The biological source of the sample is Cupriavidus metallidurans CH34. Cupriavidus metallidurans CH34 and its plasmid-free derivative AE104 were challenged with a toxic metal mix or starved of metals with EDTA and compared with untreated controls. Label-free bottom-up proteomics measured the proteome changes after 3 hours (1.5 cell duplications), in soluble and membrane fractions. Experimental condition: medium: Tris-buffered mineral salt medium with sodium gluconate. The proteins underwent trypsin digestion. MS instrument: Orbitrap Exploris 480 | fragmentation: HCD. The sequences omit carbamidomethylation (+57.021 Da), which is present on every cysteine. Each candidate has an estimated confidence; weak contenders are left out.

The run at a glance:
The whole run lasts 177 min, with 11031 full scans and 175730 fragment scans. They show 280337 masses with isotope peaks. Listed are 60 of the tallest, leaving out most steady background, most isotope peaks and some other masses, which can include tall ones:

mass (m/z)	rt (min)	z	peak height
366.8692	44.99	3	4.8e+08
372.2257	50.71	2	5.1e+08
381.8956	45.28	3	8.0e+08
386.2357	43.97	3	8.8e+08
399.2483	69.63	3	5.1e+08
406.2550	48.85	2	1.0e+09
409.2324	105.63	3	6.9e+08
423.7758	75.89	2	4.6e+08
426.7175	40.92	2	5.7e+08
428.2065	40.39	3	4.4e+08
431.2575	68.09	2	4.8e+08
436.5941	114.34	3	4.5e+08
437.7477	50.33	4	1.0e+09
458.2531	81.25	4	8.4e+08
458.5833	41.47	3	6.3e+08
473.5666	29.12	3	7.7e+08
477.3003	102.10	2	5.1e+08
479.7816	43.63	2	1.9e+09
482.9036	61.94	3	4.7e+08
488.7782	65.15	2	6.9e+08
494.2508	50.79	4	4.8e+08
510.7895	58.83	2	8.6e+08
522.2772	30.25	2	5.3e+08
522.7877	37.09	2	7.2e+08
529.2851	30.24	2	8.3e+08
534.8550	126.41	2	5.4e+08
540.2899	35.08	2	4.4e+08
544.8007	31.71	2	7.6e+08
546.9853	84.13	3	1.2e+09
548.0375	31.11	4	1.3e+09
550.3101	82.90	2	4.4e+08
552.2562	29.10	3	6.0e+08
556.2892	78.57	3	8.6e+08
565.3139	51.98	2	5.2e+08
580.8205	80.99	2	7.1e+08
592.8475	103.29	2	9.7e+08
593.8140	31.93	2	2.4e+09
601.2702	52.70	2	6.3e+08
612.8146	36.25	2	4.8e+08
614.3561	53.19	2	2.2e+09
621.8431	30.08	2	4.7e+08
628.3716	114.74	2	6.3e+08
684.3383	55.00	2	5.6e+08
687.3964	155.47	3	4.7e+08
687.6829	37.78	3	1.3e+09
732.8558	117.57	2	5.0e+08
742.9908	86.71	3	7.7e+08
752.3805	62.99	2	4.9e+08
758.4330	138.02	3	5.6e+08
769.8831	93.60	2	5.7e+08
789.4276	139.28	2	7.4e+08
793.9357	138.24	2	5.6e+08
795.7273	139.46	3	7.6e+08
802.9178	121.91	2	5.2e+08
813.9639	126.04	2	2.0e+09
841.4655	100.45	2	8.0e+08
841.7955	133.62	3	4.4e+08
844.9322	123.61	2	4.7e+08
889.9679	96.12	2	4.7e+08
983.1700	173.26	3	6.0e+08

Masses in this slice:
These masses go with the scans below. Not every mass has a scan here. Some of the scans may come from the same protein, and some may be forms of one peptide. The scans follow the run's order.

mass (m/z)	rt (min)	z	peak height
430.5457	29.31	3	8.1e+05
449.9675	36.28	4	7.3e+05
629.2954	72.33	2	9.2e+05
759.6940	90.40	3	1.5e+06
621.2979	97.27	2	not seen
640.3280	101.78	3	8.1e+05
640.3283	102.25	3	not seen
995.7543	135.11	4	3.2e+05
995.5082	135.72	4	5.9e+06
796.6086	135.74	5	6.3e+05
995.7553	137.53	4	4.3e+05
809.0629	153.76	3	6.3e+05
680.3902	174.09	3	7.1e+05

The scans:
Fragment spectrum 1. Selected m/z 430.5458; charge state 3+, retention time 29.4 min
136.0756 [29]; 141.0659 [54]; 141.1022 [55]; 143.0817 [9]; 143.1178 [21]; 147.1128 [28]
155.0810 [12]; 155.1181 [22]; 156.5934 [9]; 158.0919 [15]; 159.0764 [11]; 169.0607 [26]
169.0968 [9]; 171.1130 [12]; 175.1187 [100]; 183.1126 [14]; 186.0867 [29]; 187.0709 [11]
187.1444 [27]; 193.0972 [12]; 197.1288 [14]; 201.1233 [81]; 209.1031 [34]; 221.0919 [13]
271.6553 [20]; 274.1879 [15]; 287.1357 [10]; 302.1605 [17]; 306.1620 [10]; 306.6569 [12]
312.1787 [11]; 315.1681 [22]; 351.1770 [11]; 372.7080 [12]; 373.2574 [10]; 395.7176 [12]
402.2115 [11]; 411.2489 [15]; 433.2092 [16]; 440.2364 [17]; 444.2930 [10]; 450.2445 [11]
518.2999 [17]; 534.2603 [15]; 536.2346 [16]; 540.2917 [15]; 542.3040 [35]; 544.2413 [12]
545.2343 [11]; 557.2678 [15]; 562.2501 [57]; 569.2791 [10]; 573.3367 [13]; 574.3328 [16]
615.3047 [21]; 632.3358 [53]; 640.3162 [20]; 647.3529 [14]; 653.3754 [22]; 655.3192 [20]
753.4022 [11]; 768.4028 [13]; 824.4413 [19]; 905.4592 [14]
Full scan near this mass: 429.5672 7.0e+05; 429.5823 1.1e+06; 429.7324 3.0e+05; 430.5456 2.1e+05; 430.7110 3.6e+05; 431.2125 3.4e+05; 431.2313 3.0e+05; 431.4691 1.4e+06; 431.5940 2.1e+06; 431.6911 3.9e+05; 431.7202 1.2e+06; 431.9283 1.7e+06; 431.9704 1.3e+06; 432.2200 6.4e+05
Labelled peaks: no ion series assigned
Shortlist: no confident match

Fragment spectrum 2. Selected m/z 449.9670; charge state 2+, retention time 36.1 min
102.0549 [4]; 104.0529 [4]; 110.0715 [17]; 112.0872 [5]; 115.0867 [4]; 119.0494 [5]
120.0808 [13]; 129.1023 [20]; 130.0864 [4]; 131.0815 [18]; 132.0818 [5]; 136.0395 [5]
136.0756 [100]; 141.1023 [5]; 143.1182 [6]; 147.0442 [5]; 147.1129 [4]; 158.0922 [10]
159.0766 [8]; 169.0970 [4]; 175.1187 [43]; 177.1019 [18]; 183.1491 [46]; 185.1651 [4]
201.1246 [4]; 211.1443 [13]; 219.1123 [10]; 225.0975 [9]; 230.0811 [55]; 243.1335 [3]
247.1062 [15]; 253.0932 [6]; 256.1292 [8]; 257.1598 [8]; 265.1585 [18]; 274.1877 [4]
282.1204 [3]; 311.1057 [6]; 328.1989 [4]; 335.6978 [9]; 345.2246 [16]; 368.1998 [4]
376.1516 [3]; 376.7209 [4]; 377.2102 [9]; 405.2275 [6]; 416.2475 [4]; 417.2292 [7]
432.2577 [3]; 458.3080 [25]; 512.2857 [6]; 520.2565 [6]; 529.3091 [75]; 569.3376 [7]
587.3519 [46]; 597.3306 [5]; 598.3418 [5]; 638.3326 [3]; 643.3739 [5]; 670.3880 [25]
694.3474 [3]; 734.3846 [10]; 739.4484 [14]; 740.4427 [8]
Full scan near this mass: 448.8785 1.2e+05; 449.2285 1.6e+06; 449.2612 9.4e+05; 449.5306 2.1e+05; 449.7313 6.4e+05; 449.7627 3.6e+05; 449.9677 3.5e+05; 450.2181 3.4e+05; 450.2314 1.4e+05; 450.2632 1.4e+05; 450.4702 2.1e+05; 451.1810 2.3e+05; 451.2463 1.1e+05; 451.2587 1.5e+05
Labelled peaks: no ion series assigned
Shortlist: unknown

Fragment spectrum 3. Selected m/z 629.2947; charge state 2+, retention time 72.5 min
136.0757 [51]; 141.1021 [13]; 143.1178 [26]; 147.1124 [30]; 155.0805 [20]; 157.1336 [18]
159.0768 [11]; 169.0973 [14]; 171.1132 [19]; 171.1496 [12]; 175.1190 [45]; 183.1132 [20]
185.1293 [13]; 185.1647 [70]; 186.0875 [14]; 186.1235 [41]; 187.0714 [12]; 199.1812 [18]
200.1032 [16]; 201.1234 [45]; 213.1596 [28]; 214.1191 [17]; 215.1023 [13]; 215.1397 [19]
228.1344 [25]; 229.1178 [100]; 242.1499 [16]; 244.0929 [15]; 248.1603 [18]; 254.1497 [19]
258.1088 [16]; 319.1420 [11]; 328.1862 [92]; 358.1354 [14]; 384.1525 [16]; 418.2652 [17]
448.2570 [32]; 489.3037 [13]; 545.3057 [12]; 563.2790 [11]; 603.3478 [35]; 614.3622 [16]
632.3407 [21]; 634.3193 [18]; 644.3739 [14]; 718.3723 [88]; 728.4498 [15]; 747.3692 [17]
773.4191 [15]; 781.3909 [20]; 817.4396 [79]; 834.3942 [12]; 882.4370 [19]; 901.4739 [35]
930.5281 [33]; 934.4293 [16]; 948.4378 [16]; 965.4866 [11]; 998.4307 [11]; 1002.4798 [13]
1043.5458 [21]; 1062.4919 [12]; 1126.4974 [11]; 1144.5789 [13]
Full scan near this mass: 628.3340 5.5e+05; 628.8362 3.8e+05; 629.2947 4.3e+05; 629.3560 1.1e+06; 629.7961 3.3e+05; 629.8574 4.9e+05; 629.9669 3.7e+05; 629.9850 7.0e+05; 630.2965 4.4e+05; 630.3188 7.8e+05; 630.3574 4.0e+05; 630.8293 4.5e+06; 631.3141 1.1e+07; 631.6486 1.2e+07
Labelled peaks: 229.1178 b2, 201.1234 a2, 448.2570 y4, 147.1124 y1, 781.3909 y7, 882.4370 y8, 634.3193 y6, 563.2790 y5, 1126.4974 y10-H2O
Shortlist:
  IDM(ox)TFADGPFK, 0.99
Source protein: Predicted oligoketide cyclase/lipid transport protein (yfjG, Q1LND6)

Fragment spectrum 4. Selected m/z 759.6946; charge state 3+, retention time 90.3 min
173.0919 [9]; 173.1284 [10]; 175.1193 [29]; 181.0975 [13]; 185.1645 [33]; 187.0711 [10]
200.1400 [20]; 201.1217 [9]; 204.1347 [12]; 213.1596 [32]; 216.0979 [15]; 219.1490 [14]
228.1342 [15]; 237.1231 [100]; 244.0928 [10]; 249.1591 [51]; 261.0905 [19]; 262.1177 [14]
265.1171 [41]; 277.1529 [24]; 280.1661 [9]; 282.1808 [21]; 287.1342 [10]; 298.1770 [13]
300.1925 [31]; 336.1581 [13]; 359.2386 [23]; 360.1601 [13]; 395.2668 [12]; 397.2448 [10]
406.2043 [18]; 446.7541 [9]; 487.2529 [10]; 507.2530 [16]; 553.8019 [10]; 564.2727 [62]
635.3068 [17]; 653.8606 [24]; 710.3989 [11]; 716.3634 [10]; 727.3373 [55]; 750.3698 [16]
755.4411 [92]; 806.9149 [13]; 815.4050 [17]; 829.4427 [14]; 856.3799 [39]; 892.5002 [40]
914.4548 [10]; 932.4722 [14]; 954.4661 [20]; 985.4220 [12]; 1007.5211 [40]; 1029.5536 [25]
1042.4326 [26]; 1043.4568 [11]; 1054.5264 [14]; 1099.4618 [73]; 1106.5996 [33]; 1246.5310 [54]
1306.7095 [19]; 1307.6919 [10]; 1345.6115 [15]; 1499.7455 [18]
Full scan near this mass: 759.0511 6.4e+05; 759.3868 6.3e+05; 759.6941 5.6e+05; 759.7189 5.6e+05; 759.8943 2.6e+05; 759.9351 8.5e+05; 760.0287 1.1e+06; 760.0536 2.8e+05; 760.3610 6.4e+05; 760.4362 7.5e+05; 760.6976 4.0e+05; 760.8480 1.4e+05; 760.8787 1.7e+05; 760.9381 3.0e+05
Labelled peaks: 1099.4618 y11, 564.2727 y6, 727.3373 y7, 1246.5310 y12, 249.1591 a2, 856.3799 y8, 175.1193 y1, 1042.4326 y10, 277.1529 b2, 406.2043 y4, 635.3068 b6, 507.2530 y5, 1345.6115 y13, 216.0979 internal GTG, 932.4722 b9, 262.1177 internal FGG, 298.1770 internal PTV, 985.4220 y9, 914.4548 b9-H2O, 244.0928 internal GGE, 397.2448 internal PTVV, 280.1661 internal PTV-H2O
Shortlist:
  YIAEGTPTVVFGGEEYGTGSSR, 0.99
Source protein: Aconitate hydratase (acnA2, Q1LKF7)
Further peaks fit a co-eluting peptide: VLSIVDHPALDAIR [z=2] - 213.1596 b2, 300.1925 b3, 359.2386 y3, 755.4411 y7, 892.5002 y8, 1007.5211 y9, 1106.5996 y10, 1306.7095 y12

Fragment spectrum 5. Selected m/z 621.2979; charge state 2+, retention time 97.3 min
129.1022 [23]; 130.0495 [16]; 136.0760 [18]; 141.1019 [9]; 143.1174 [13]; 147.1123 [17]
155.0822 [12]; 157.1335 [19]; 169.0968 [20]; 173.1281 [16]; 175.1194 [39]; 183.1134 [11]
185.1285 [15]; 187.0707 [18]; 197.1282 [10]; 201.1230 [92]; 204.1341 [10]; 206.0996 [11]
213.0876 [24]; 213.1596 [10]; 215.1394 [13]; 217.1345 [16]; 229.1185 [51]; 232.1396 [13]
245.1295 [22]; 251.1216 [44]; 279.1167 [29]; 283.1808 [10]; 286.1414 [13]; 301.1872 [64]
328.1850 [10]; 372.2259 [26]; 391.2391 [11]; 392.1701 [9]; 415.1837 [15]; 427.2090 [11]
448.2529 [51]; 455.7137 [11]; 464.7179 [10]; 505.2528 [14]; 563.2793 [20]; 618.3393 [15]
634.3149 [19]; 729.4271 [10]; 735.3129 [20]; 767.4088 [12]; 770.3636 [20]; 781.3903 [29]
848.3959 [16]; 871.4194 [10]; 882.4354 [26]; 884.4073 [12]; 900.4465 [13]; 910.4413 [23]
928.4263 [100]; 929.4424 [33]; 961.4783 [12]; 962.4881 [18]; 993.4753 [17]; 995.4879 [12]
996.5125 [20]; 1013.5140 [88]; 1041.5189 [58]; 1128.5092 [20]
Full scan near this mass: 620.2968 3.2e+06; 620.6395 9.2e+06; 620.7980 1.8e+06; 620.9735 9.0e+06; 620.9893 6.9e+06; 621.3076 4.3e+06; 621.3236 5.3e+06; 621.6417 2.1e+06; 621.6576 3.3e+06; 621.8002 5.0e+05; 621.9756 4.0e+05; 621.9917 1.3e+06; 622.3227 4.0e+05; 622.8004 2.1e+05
Relative to scan 3, the neutral mass is about 15.99 Da lighter. Shared peaks include that scan's b2, y1, y4, y5, y6, y7 and y8.
Labelled peaks: 201.1230 a2, 229.1185 b2, 448.2529 y4, 781.3903 y7, 882.4354 y8, 129.1022 y1-H2O, 563.2793 y5, 1128.5092 y10, 634.3149 y6, 147.1123 y1, 391.2391 y3
Shortlist:
  IDMTFADGPFK, 0.99
Source protein: Predicted oligoketide cyclase/lipid transport protein (yfjG, Q1LND6)

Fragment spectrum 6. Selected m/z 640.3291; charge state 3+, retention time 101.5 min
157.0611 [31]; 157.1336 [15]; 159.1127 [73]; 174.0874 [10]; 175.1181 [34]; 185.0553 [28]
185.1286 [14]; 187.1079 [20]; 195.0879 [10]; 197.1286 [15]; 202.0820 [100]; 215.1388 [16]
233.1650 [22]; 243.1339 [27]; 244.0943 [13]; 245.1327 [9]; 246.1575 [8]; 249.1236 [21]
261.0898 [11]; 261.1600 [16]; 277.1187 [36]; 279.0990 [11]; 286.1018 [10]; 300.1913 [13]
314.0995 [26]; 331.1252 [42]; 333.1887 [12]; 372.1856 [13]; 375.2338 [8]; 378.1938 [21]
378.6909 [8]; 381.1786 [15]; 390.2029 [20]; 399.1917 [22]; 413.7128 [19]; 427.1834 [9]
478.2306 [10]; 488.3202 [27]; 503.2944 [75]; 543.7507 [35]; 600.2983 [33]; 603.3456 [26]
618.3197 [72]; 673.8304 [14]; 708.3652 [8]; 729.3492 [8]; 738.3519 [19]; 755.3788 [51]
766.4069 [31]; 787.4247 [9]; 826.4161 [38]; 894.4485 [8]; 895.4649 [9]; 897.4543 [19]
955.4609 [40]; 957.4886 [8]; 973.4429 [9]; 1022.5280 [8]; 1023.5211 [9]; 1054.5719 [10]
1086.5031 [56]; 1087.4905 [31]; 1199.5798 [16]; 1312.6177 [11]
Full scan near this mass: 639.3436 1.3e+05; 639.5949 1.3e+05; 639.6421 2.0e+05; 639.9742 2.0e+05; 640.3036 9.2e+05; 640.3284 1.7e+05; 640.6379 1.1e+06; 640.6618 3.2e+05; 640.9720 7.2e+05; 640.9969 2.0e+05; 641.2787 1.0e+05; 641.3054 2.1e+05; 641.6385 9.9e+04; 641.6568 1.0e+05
Labelled peaks: 159.1127 a2, 175.1181 y1, 766.4069 y6, 488.3202 y4, 603.3456 y5, 187.1079 b2, 897.4543 y7, 300.1913 b3, 1312.6177 y11, 1022.5280 b10, 375.2338 y3
Shortlist:
  SVLLGHSAEQMYDLVTR, 0.99
Source protein: Predicted oligoketide cyclase/lipid transport protein (yfjG, Q1LND6)

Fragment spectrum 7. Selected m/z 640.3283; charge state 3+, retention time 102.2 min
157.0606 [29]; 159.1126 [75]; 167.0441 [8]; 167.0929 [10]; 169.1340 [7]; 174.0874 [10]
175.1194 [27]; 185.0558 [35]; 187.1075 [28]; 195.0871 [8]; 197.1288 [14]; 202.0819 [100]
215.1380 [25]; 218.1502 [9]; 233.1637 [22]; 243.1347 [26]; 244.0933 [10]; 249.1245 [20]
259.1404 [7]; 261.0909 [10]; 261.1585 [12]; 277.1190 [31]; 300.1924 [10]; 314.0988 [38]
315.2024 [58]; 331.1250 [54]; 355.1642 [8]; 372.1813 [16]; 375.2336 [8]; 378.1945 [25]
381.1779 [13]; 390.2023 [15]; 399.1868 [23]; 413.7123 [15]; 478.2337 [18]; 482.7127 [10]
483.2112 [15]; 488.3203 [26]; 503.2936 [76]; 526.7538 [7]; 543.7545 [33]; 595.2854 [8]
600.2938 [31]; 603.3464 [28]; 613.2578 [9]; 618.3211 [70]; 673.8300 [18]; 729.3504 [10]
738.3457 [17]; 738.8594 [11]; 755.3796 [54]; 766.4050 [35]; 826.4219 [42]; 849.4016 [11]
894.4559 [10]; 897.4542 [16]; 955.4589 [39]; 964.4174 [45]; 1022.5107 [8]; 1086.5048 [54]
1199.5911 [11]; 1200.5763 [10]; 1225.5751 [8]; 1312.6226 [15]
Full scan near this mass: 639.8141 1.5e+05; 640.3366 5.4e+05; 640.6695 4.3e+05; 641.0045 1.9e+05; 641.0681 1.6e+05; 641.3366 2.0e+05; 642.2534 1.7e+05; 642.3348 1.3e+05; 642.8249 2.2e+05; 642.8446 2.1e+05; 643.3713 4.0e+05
Same precursor as scan 6. Recurring here: scan 6's b10, y1, y3, y4, y5, y6, y7 and y11.
Labelled peaks: 159.1126 a2, 766.4050 y6, 603.3464 y5, 187.1075 b2, 175.1194 y1, 488.3203 y4, 897.4542 y7, 1312.6226 y11, 300.1924 b3, 894.4559 b9, 1225.5751 y10, 1022.5107 b10, 375.2336 y3, 259.1404 y2-NH3
Shortlist:
  SVLLGHSAEQMYDLVTR, 0.99
Source protein: Predicted oligoketide cyclase/lipid transport protein (yfjG, Q1LND6)

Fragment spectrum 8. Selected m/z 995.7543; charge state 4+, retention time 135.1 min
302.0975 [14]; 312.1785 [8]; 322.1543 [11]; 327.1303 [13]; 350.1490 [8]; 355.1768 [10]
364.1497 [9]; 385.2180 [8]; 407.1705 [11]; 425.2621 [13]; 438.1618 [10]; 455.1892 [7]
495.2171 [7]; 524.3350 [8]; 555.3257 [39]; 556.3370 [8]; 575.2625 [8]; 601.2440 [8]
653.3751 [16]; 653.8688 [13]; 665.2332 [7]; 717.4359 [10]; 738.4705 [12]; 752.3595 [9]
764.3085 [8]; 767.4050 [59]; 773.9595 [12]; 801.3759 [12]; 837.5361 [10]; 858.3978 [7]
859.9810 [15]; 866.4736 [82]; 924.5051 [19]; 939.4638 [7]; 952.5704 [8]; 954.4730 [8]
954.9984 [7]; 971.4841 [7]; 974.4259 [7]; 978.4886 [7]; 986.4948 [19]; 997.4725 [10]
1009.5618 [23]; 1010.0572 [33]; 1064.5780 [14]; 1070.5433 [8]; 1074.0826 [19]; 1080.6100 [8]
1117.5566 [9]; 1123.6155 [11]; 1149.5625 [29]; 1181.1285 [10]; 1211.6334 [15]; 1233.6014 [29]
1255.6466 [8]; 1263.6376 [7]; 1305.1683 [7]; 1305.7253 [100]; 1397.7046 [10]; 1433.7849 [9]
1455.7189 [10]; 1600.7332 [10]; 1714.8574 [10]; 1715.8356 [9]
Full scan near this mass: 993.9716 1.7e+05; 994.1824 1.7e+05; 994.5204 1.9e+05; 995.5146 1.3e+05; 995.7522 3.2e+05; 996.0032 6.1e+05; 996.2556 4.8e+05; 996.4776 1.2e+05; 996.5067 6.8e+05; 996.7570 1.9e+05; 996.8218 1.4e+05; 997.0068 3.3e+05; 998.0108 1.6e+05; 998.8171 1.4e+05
Labelled peaks: 1305.7253 y11, 1010.0572 y18++ 13C, 1009.5618 y18++, 924.5051 y16++, 1074.0826 y19++, 653.3751 y11++, 859.9810 y15++, 302.0975 internal GN(deam)E, 425.2621 y3, 738.4705 y6, 773.9595 y13++, 801.3759 b8, 1123.6155 y20++, 837.5361 y7, 1181.1285 y21++, 1455.7189 y26++, 364.1497 internal TFD, 1070.5433 b11, 524.3350 y4, 1080.6100 y9, 312.1785 y2, 952.5704 y8, 455.1892 b5-H2O, 971.4841 b10, 1305.1683 y23++, 858.3978 b9
Shortlist:
  GNDSVQSLGIVGN(deam)ETFDVEGIEGDLKPQQDVTLVIHR, 0.65
  GNDSVQSLGIVGNETFDVEGIEGDLKPQQDVTLVIHR as its M+1 isotope, 0.25
The 1 Da shift has two readings: isotope or deamidation.
Source protein: Aconitate hydratase (acnA2, Q1LKF7)

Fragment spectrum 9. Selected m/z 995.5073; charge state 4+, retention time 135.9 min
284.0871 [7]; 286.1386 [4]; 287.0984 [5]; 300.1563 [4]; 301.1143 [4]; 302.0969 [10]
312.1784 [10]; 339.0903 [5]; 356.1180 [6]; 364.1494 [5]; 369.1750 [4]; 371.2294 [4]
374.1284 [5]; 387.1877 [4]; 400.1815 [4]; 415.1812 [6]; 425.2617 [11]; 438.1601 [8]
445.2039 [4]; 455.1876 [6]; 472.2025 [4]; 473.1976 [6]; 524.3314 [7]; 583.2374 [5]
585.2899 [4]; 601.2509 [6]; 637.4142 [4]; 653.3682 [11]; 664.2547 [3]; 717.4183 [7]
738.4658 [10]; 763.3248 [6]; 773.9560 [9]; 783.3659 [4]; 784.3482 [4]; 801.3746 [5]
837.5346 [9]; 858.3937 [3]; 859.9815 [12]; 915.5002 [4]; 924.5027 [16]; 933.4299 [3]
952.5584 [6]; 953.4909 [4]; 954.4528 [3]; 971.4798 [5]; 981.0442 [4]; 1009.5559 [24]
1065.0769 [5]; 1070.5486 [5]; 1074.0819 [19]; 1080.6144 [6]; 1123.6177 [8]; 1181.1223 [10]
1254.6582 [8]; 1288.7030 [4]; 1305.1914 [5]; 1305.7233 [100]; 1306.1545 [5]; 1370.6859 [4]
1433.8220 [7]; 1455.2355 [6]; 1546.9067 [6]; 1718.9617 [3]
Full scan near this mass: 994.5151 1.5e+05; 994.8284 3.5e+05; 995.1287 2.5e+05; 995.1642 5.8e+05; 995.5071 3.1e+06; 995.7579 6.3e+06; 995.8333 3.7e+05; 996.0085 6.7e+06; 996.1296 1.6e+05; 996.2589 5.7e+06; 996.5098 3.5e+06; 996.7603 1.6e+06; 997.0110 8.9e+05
Labelled peaks: 1305.7233 y11, 1009.5559 y18++, 1074.0819 y19++, 924.5027 y16++, 859.9815 y15++, 425.2617 y3, 653.3682 y11++, 1181.1223 y21++, 312.1784 y2, 302.0969 internal EGD, 738.4658 y6, 837.5346 y7, 773.9560 y13++, 1123.6177 y20++, 1254.6582 y22++, 717.4183 y12++, 284.0871 internal EGD-H2O, 524.3314 y4, 1433.8220 y12, 1080.6144 y9, 952.5584 y8, 1546.9067 y13, 455.1876 b5-H2O, 473.1976 b5, 356.1180 b4-H2O, 1455.2355 y26++, 415.1812 internal IEGD, 287.0984 b3, 971.4798 b10, 364.1494 internal TFD, 374.1284 b4, 1305.1914 y23++, 1070.5486 b11, 801.3746 b8, 1065.0769 y19-H2O++, 301.1143 internal GNE, 637.4142 y5, 981.0442 y17++, 1288.7030 y11-NH3, 783.3659 b8-H2O, 286.1386 internal VEG, 400.1815 internal VGNE, 784.3482 b8-NH3, 915.5002 y16-H2O++, 300.1563 internal EGI, 445.2039 a5, 371.2294 internal SLGI, 858.3937 b9, 954.4528 b10-NH3, 1718.9617 y15
Shortlist:
  GNDSVQSLGIVGNETFDVEGIEGDLKPQQDVTLVIHR, 0.99
Source protein: Aconitate hydratase (acnA2, Q1LKF7)

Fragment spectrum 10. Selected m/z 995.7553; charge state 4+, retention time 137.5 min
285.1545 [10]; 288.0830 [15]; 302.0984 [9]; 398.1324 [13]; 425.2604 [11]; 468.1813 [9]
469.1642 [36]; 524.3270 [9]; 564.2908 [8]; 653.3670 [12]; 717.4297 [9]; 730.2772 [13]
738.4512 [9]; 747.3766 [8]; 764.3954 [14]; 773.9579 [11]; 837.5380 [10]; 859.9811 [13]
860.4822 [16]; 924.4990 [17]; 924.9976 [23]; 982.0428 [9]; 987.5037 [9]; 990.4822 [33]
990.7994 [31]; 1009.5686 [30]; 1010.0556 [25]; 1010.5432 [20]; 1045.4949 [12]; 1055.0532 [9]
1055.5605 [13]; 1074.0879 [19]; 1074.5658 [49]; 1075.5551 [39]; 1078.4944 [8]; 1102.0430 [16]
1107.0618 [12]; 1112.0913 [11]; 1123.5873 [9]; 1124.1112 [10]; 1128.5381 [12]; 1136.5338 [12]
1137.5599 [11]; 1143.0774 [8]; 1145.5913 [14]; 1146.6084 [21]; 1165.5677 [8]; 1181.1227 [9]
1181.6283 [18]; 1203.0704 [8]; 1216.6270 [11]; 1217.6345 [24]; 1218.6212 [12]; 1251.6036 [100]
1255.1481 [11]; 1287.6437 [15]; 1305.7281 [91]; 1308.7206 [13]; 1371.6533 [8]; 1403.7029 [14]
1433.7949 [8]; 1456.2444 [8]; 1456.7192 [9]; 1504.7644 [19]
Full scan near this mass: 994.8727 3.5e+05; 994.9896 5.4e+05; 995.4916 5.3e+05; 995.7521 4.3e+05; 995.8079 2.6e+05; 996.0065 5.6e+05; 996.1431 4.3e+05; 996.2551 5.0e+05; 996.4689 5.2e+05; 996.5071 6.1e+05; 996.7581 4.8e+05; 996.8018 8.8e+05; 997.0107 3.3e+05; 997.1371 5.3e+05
Labelled peaks: 1305.7281 y11, 1009.5686 y18++, 924.9976 y16++ 13C, 1074.0879 y19++, 1504.7644 y27++, 1181.6283 y21++ 13C, 924.4990 y16++, 860.4822 y15++ 13C, 288.0830 b3, 859.9811 y15++, 1128.5381 b12, 653.3670 y11++, 425.2604 y3, 773.9579 y13++, 837.5380 y7, 524.3270 y4, 738.4512 y6, 302.0984 internal EGD, 1181.1227 y21++, 1433.7949 y12, 1371.6533 b14
Shortlist:
  GN(deam)DSVQSLGIVGNETFDVEGIEGDLKPQQDVTLVIHR, 0.45
  GNDSVQSLGIVGNETFDVEGIEGDLKPQQDVTLVIHR as its M+1 isotope, 0.25
The 1 Da shift has two readings: isotope or deamidation.
Source protein: Aconitate hydratase (acnA2, Q1LKF7), if the peptide is right

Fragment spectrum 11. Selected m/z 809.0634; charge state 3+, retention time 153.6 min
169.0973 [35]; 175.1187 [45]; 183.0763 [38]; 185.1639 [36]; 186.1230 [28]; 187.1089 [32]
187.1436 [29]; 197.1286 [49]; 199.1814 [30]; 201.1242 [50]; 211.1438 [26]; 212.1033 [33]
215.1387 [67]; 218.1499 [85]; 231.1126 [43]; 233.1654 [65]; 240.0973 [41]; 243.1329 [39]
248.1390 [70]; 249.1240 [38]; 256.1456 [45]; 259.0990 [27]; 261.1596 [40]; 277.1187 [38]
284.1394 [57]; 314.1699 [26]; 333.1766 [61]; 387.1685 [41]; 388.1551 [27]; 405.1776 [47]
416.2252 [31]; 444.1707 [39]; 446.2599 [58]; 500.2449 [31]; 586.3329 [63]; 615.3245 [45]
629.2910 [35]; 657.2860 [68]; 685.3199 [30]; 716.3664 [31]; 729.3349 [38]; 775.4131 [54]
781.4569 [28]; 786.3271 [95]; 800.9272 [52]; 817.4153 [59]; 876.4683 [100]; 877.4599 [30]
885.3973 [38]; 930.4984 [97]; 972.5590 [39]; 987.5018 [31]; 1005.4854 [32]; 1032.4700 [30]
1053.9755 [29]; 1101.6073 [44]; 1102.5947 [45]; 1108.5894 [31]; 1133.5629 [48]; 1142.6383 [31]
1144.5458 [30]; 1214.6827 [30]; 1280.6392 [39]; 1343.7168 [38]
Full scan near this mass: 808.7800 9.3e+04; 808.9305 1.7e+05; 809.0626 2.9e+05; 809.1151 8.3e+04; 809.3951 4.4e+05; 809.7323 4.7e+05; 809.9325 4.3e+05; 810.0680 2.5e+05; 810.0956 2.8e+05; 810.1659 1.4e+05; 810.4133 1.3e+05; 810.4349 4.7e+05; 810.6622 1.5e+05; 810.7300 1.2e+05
Labelled peaks: 876.4683 y8, 218.1499 y2, 233.1654 a2, 333.1766 y3, 446.2599 y4, 775.4131 y7, 201.1242 y2-NH3, 1133.5629 y10, 405.1776 internal FEQ, 387.1685 internal FEQ-H2O, 261.1596 b2, 444.1707 internal PWC, 1280.6392 y11, 987.5018 y9-NH3
Shortlist:
  FLPWCGGVEVFEQTDTLLDAK, 0.90
Source protein: Predicted oligoketide cyclase/lipid transport protein (yfjG, Q1LND6)

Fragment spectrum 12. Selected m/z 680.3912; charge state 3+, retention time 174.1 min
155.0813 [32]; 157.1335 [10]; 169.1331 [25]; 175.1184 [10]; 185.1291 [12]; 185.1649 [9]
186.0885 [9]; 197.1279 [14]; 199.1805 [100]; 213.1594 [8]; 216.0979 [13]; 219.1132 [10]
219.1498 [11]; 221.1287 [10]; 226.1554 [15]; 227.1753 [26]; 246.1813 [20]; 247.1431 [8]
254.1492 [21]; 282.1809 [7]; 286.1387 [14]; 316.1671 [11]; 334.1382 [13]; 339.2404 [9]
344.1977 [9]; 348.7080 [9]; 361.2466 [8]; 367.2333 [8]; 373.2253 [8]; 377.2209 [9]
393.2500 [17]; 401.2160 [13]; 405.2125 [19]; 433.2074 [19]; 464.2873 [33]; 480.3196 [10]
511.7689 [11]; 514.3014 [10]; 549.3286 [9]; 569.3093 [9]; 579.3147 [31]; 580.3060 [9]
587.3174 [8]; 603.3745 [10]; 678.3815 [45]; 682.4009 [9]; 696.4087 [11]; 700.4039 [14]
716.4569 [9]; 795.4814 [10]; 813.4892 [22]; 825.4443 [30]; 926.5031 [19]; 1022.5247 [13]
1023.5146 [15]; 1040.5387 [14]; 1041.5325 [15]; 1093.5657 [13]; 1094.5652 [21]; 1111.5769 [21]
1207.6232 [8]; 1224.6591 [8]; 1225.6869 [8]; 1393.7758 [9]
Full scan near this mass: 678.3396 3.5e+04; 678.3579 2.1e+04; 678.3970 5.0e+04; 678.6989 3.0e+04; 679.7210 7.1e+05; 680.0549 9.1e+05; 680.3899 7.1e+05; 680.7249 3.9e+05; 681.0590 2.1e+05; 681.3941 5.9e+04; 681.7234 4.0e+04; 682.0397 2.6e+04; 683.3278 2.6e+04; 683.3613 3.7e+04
Labelled peaks: 199.1805 a2, 678.3815 y6, 464.2873 y4, 155.0813 internal GP, 579.3147 y5, 825.4443 y7, 227.1753 b2, 813.4892 b8, 254.1492 internal GPV, 1111.5769 y10, 1094.5652 y10-NH3, 246.1813 y2, 433.2074 internal FVDA, 926.5031 y8, 393.2500 y3, 1023.5146 y9-NH3, 1040.5387 y9, 286.1387 internal VDA, 197.1279 y3++, 401.2160 internal GPVF, 1022.5247 y9-H2O, 1093.5657 y10-H2O, 216.0979 internal NT, 334.1382 internal DAF, 185.1291 internal IA, 219.1498 internal VF-CO, 511.7689 y9-H2O++, 696.4087 b7-H2O, 157.1335 internal IA-CO, 219.1132 internal AF, 795.4814 b8-H2O, 480.3196 b5, 185.1649 internal VI-CO, 344.1977 internal PVF, 186.0885 internal AN, 247.1431 internal VF, 367.2333 internal IGPV, 1224.6591 y11, 1207.6232 y11-NH3, 213.1594 internal VI
Shortlist:
  IIGPVFSVIANTFVDAFVK as its M+2 isotope, 0.90
Source protein: Predicted oligoketide cyclase/lipid transport protein (yfjG, Q1LND6)

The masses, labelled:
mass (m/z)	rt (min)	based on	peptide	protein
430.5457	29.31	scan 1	unassigned	-
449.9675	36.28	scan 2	unassigned	-
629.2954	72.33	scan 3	IDM(ox)TFADGPFK	yfjG
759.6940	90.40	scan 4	YIAEGTPTVVFGGEEYGTGSSR	acnA2
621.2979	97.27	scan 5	IDMTFADGPFK	yfjG
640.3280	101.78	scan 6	SVLLGHSAEQMYDLVTR	yfjG
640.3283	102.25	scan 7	SVLLGHSAEQMYDLVTR	yfjG
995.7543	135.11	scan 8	GNDSVQSLGIVGN(deam)ETFDVEGIEGDLKPQQDVTLVIHR (uncertain)	acnA2
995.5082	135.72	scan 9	GNDSVQSLGIVGNETFDVEGIEGDLKPQQDVTLVIHR	acnA2
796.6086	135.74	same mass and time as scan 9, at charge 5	GNDSVQSLGIVGNETFDVEGIEGDLKPQQDVTLVIHR	acnA2
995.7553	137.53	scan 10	GN(deam)DSVQSLGIVGNETFDVEGIEGDLKPQQDVTLVIHR (only a guess)	acnA2, if the peptide is right
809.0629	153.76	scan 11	FLPWCGGVEVFEQTDTLLDAK	yfjG
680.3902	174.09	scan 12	IIGPVFSVIANTFVDAFVK as its M+2 isotope	yfjG

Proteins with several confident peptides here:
- Scans 3, 5, 6, 7, 11 and 12: 4 peptides of Predicted oligoketide cyclase/lipid transport protein (yfjG, Q1LND6). These scans cover residues 7-23, 30-50, 74-84 and 118-136 of its 149 residues.
- Scans 4, 8 and 9: 2 peptides of Aconitate hydratase (acnA2, Q1LKF7). These scans cover residues 765-786 and 826-862 of its 901 residues. Scan 10 may belong here too.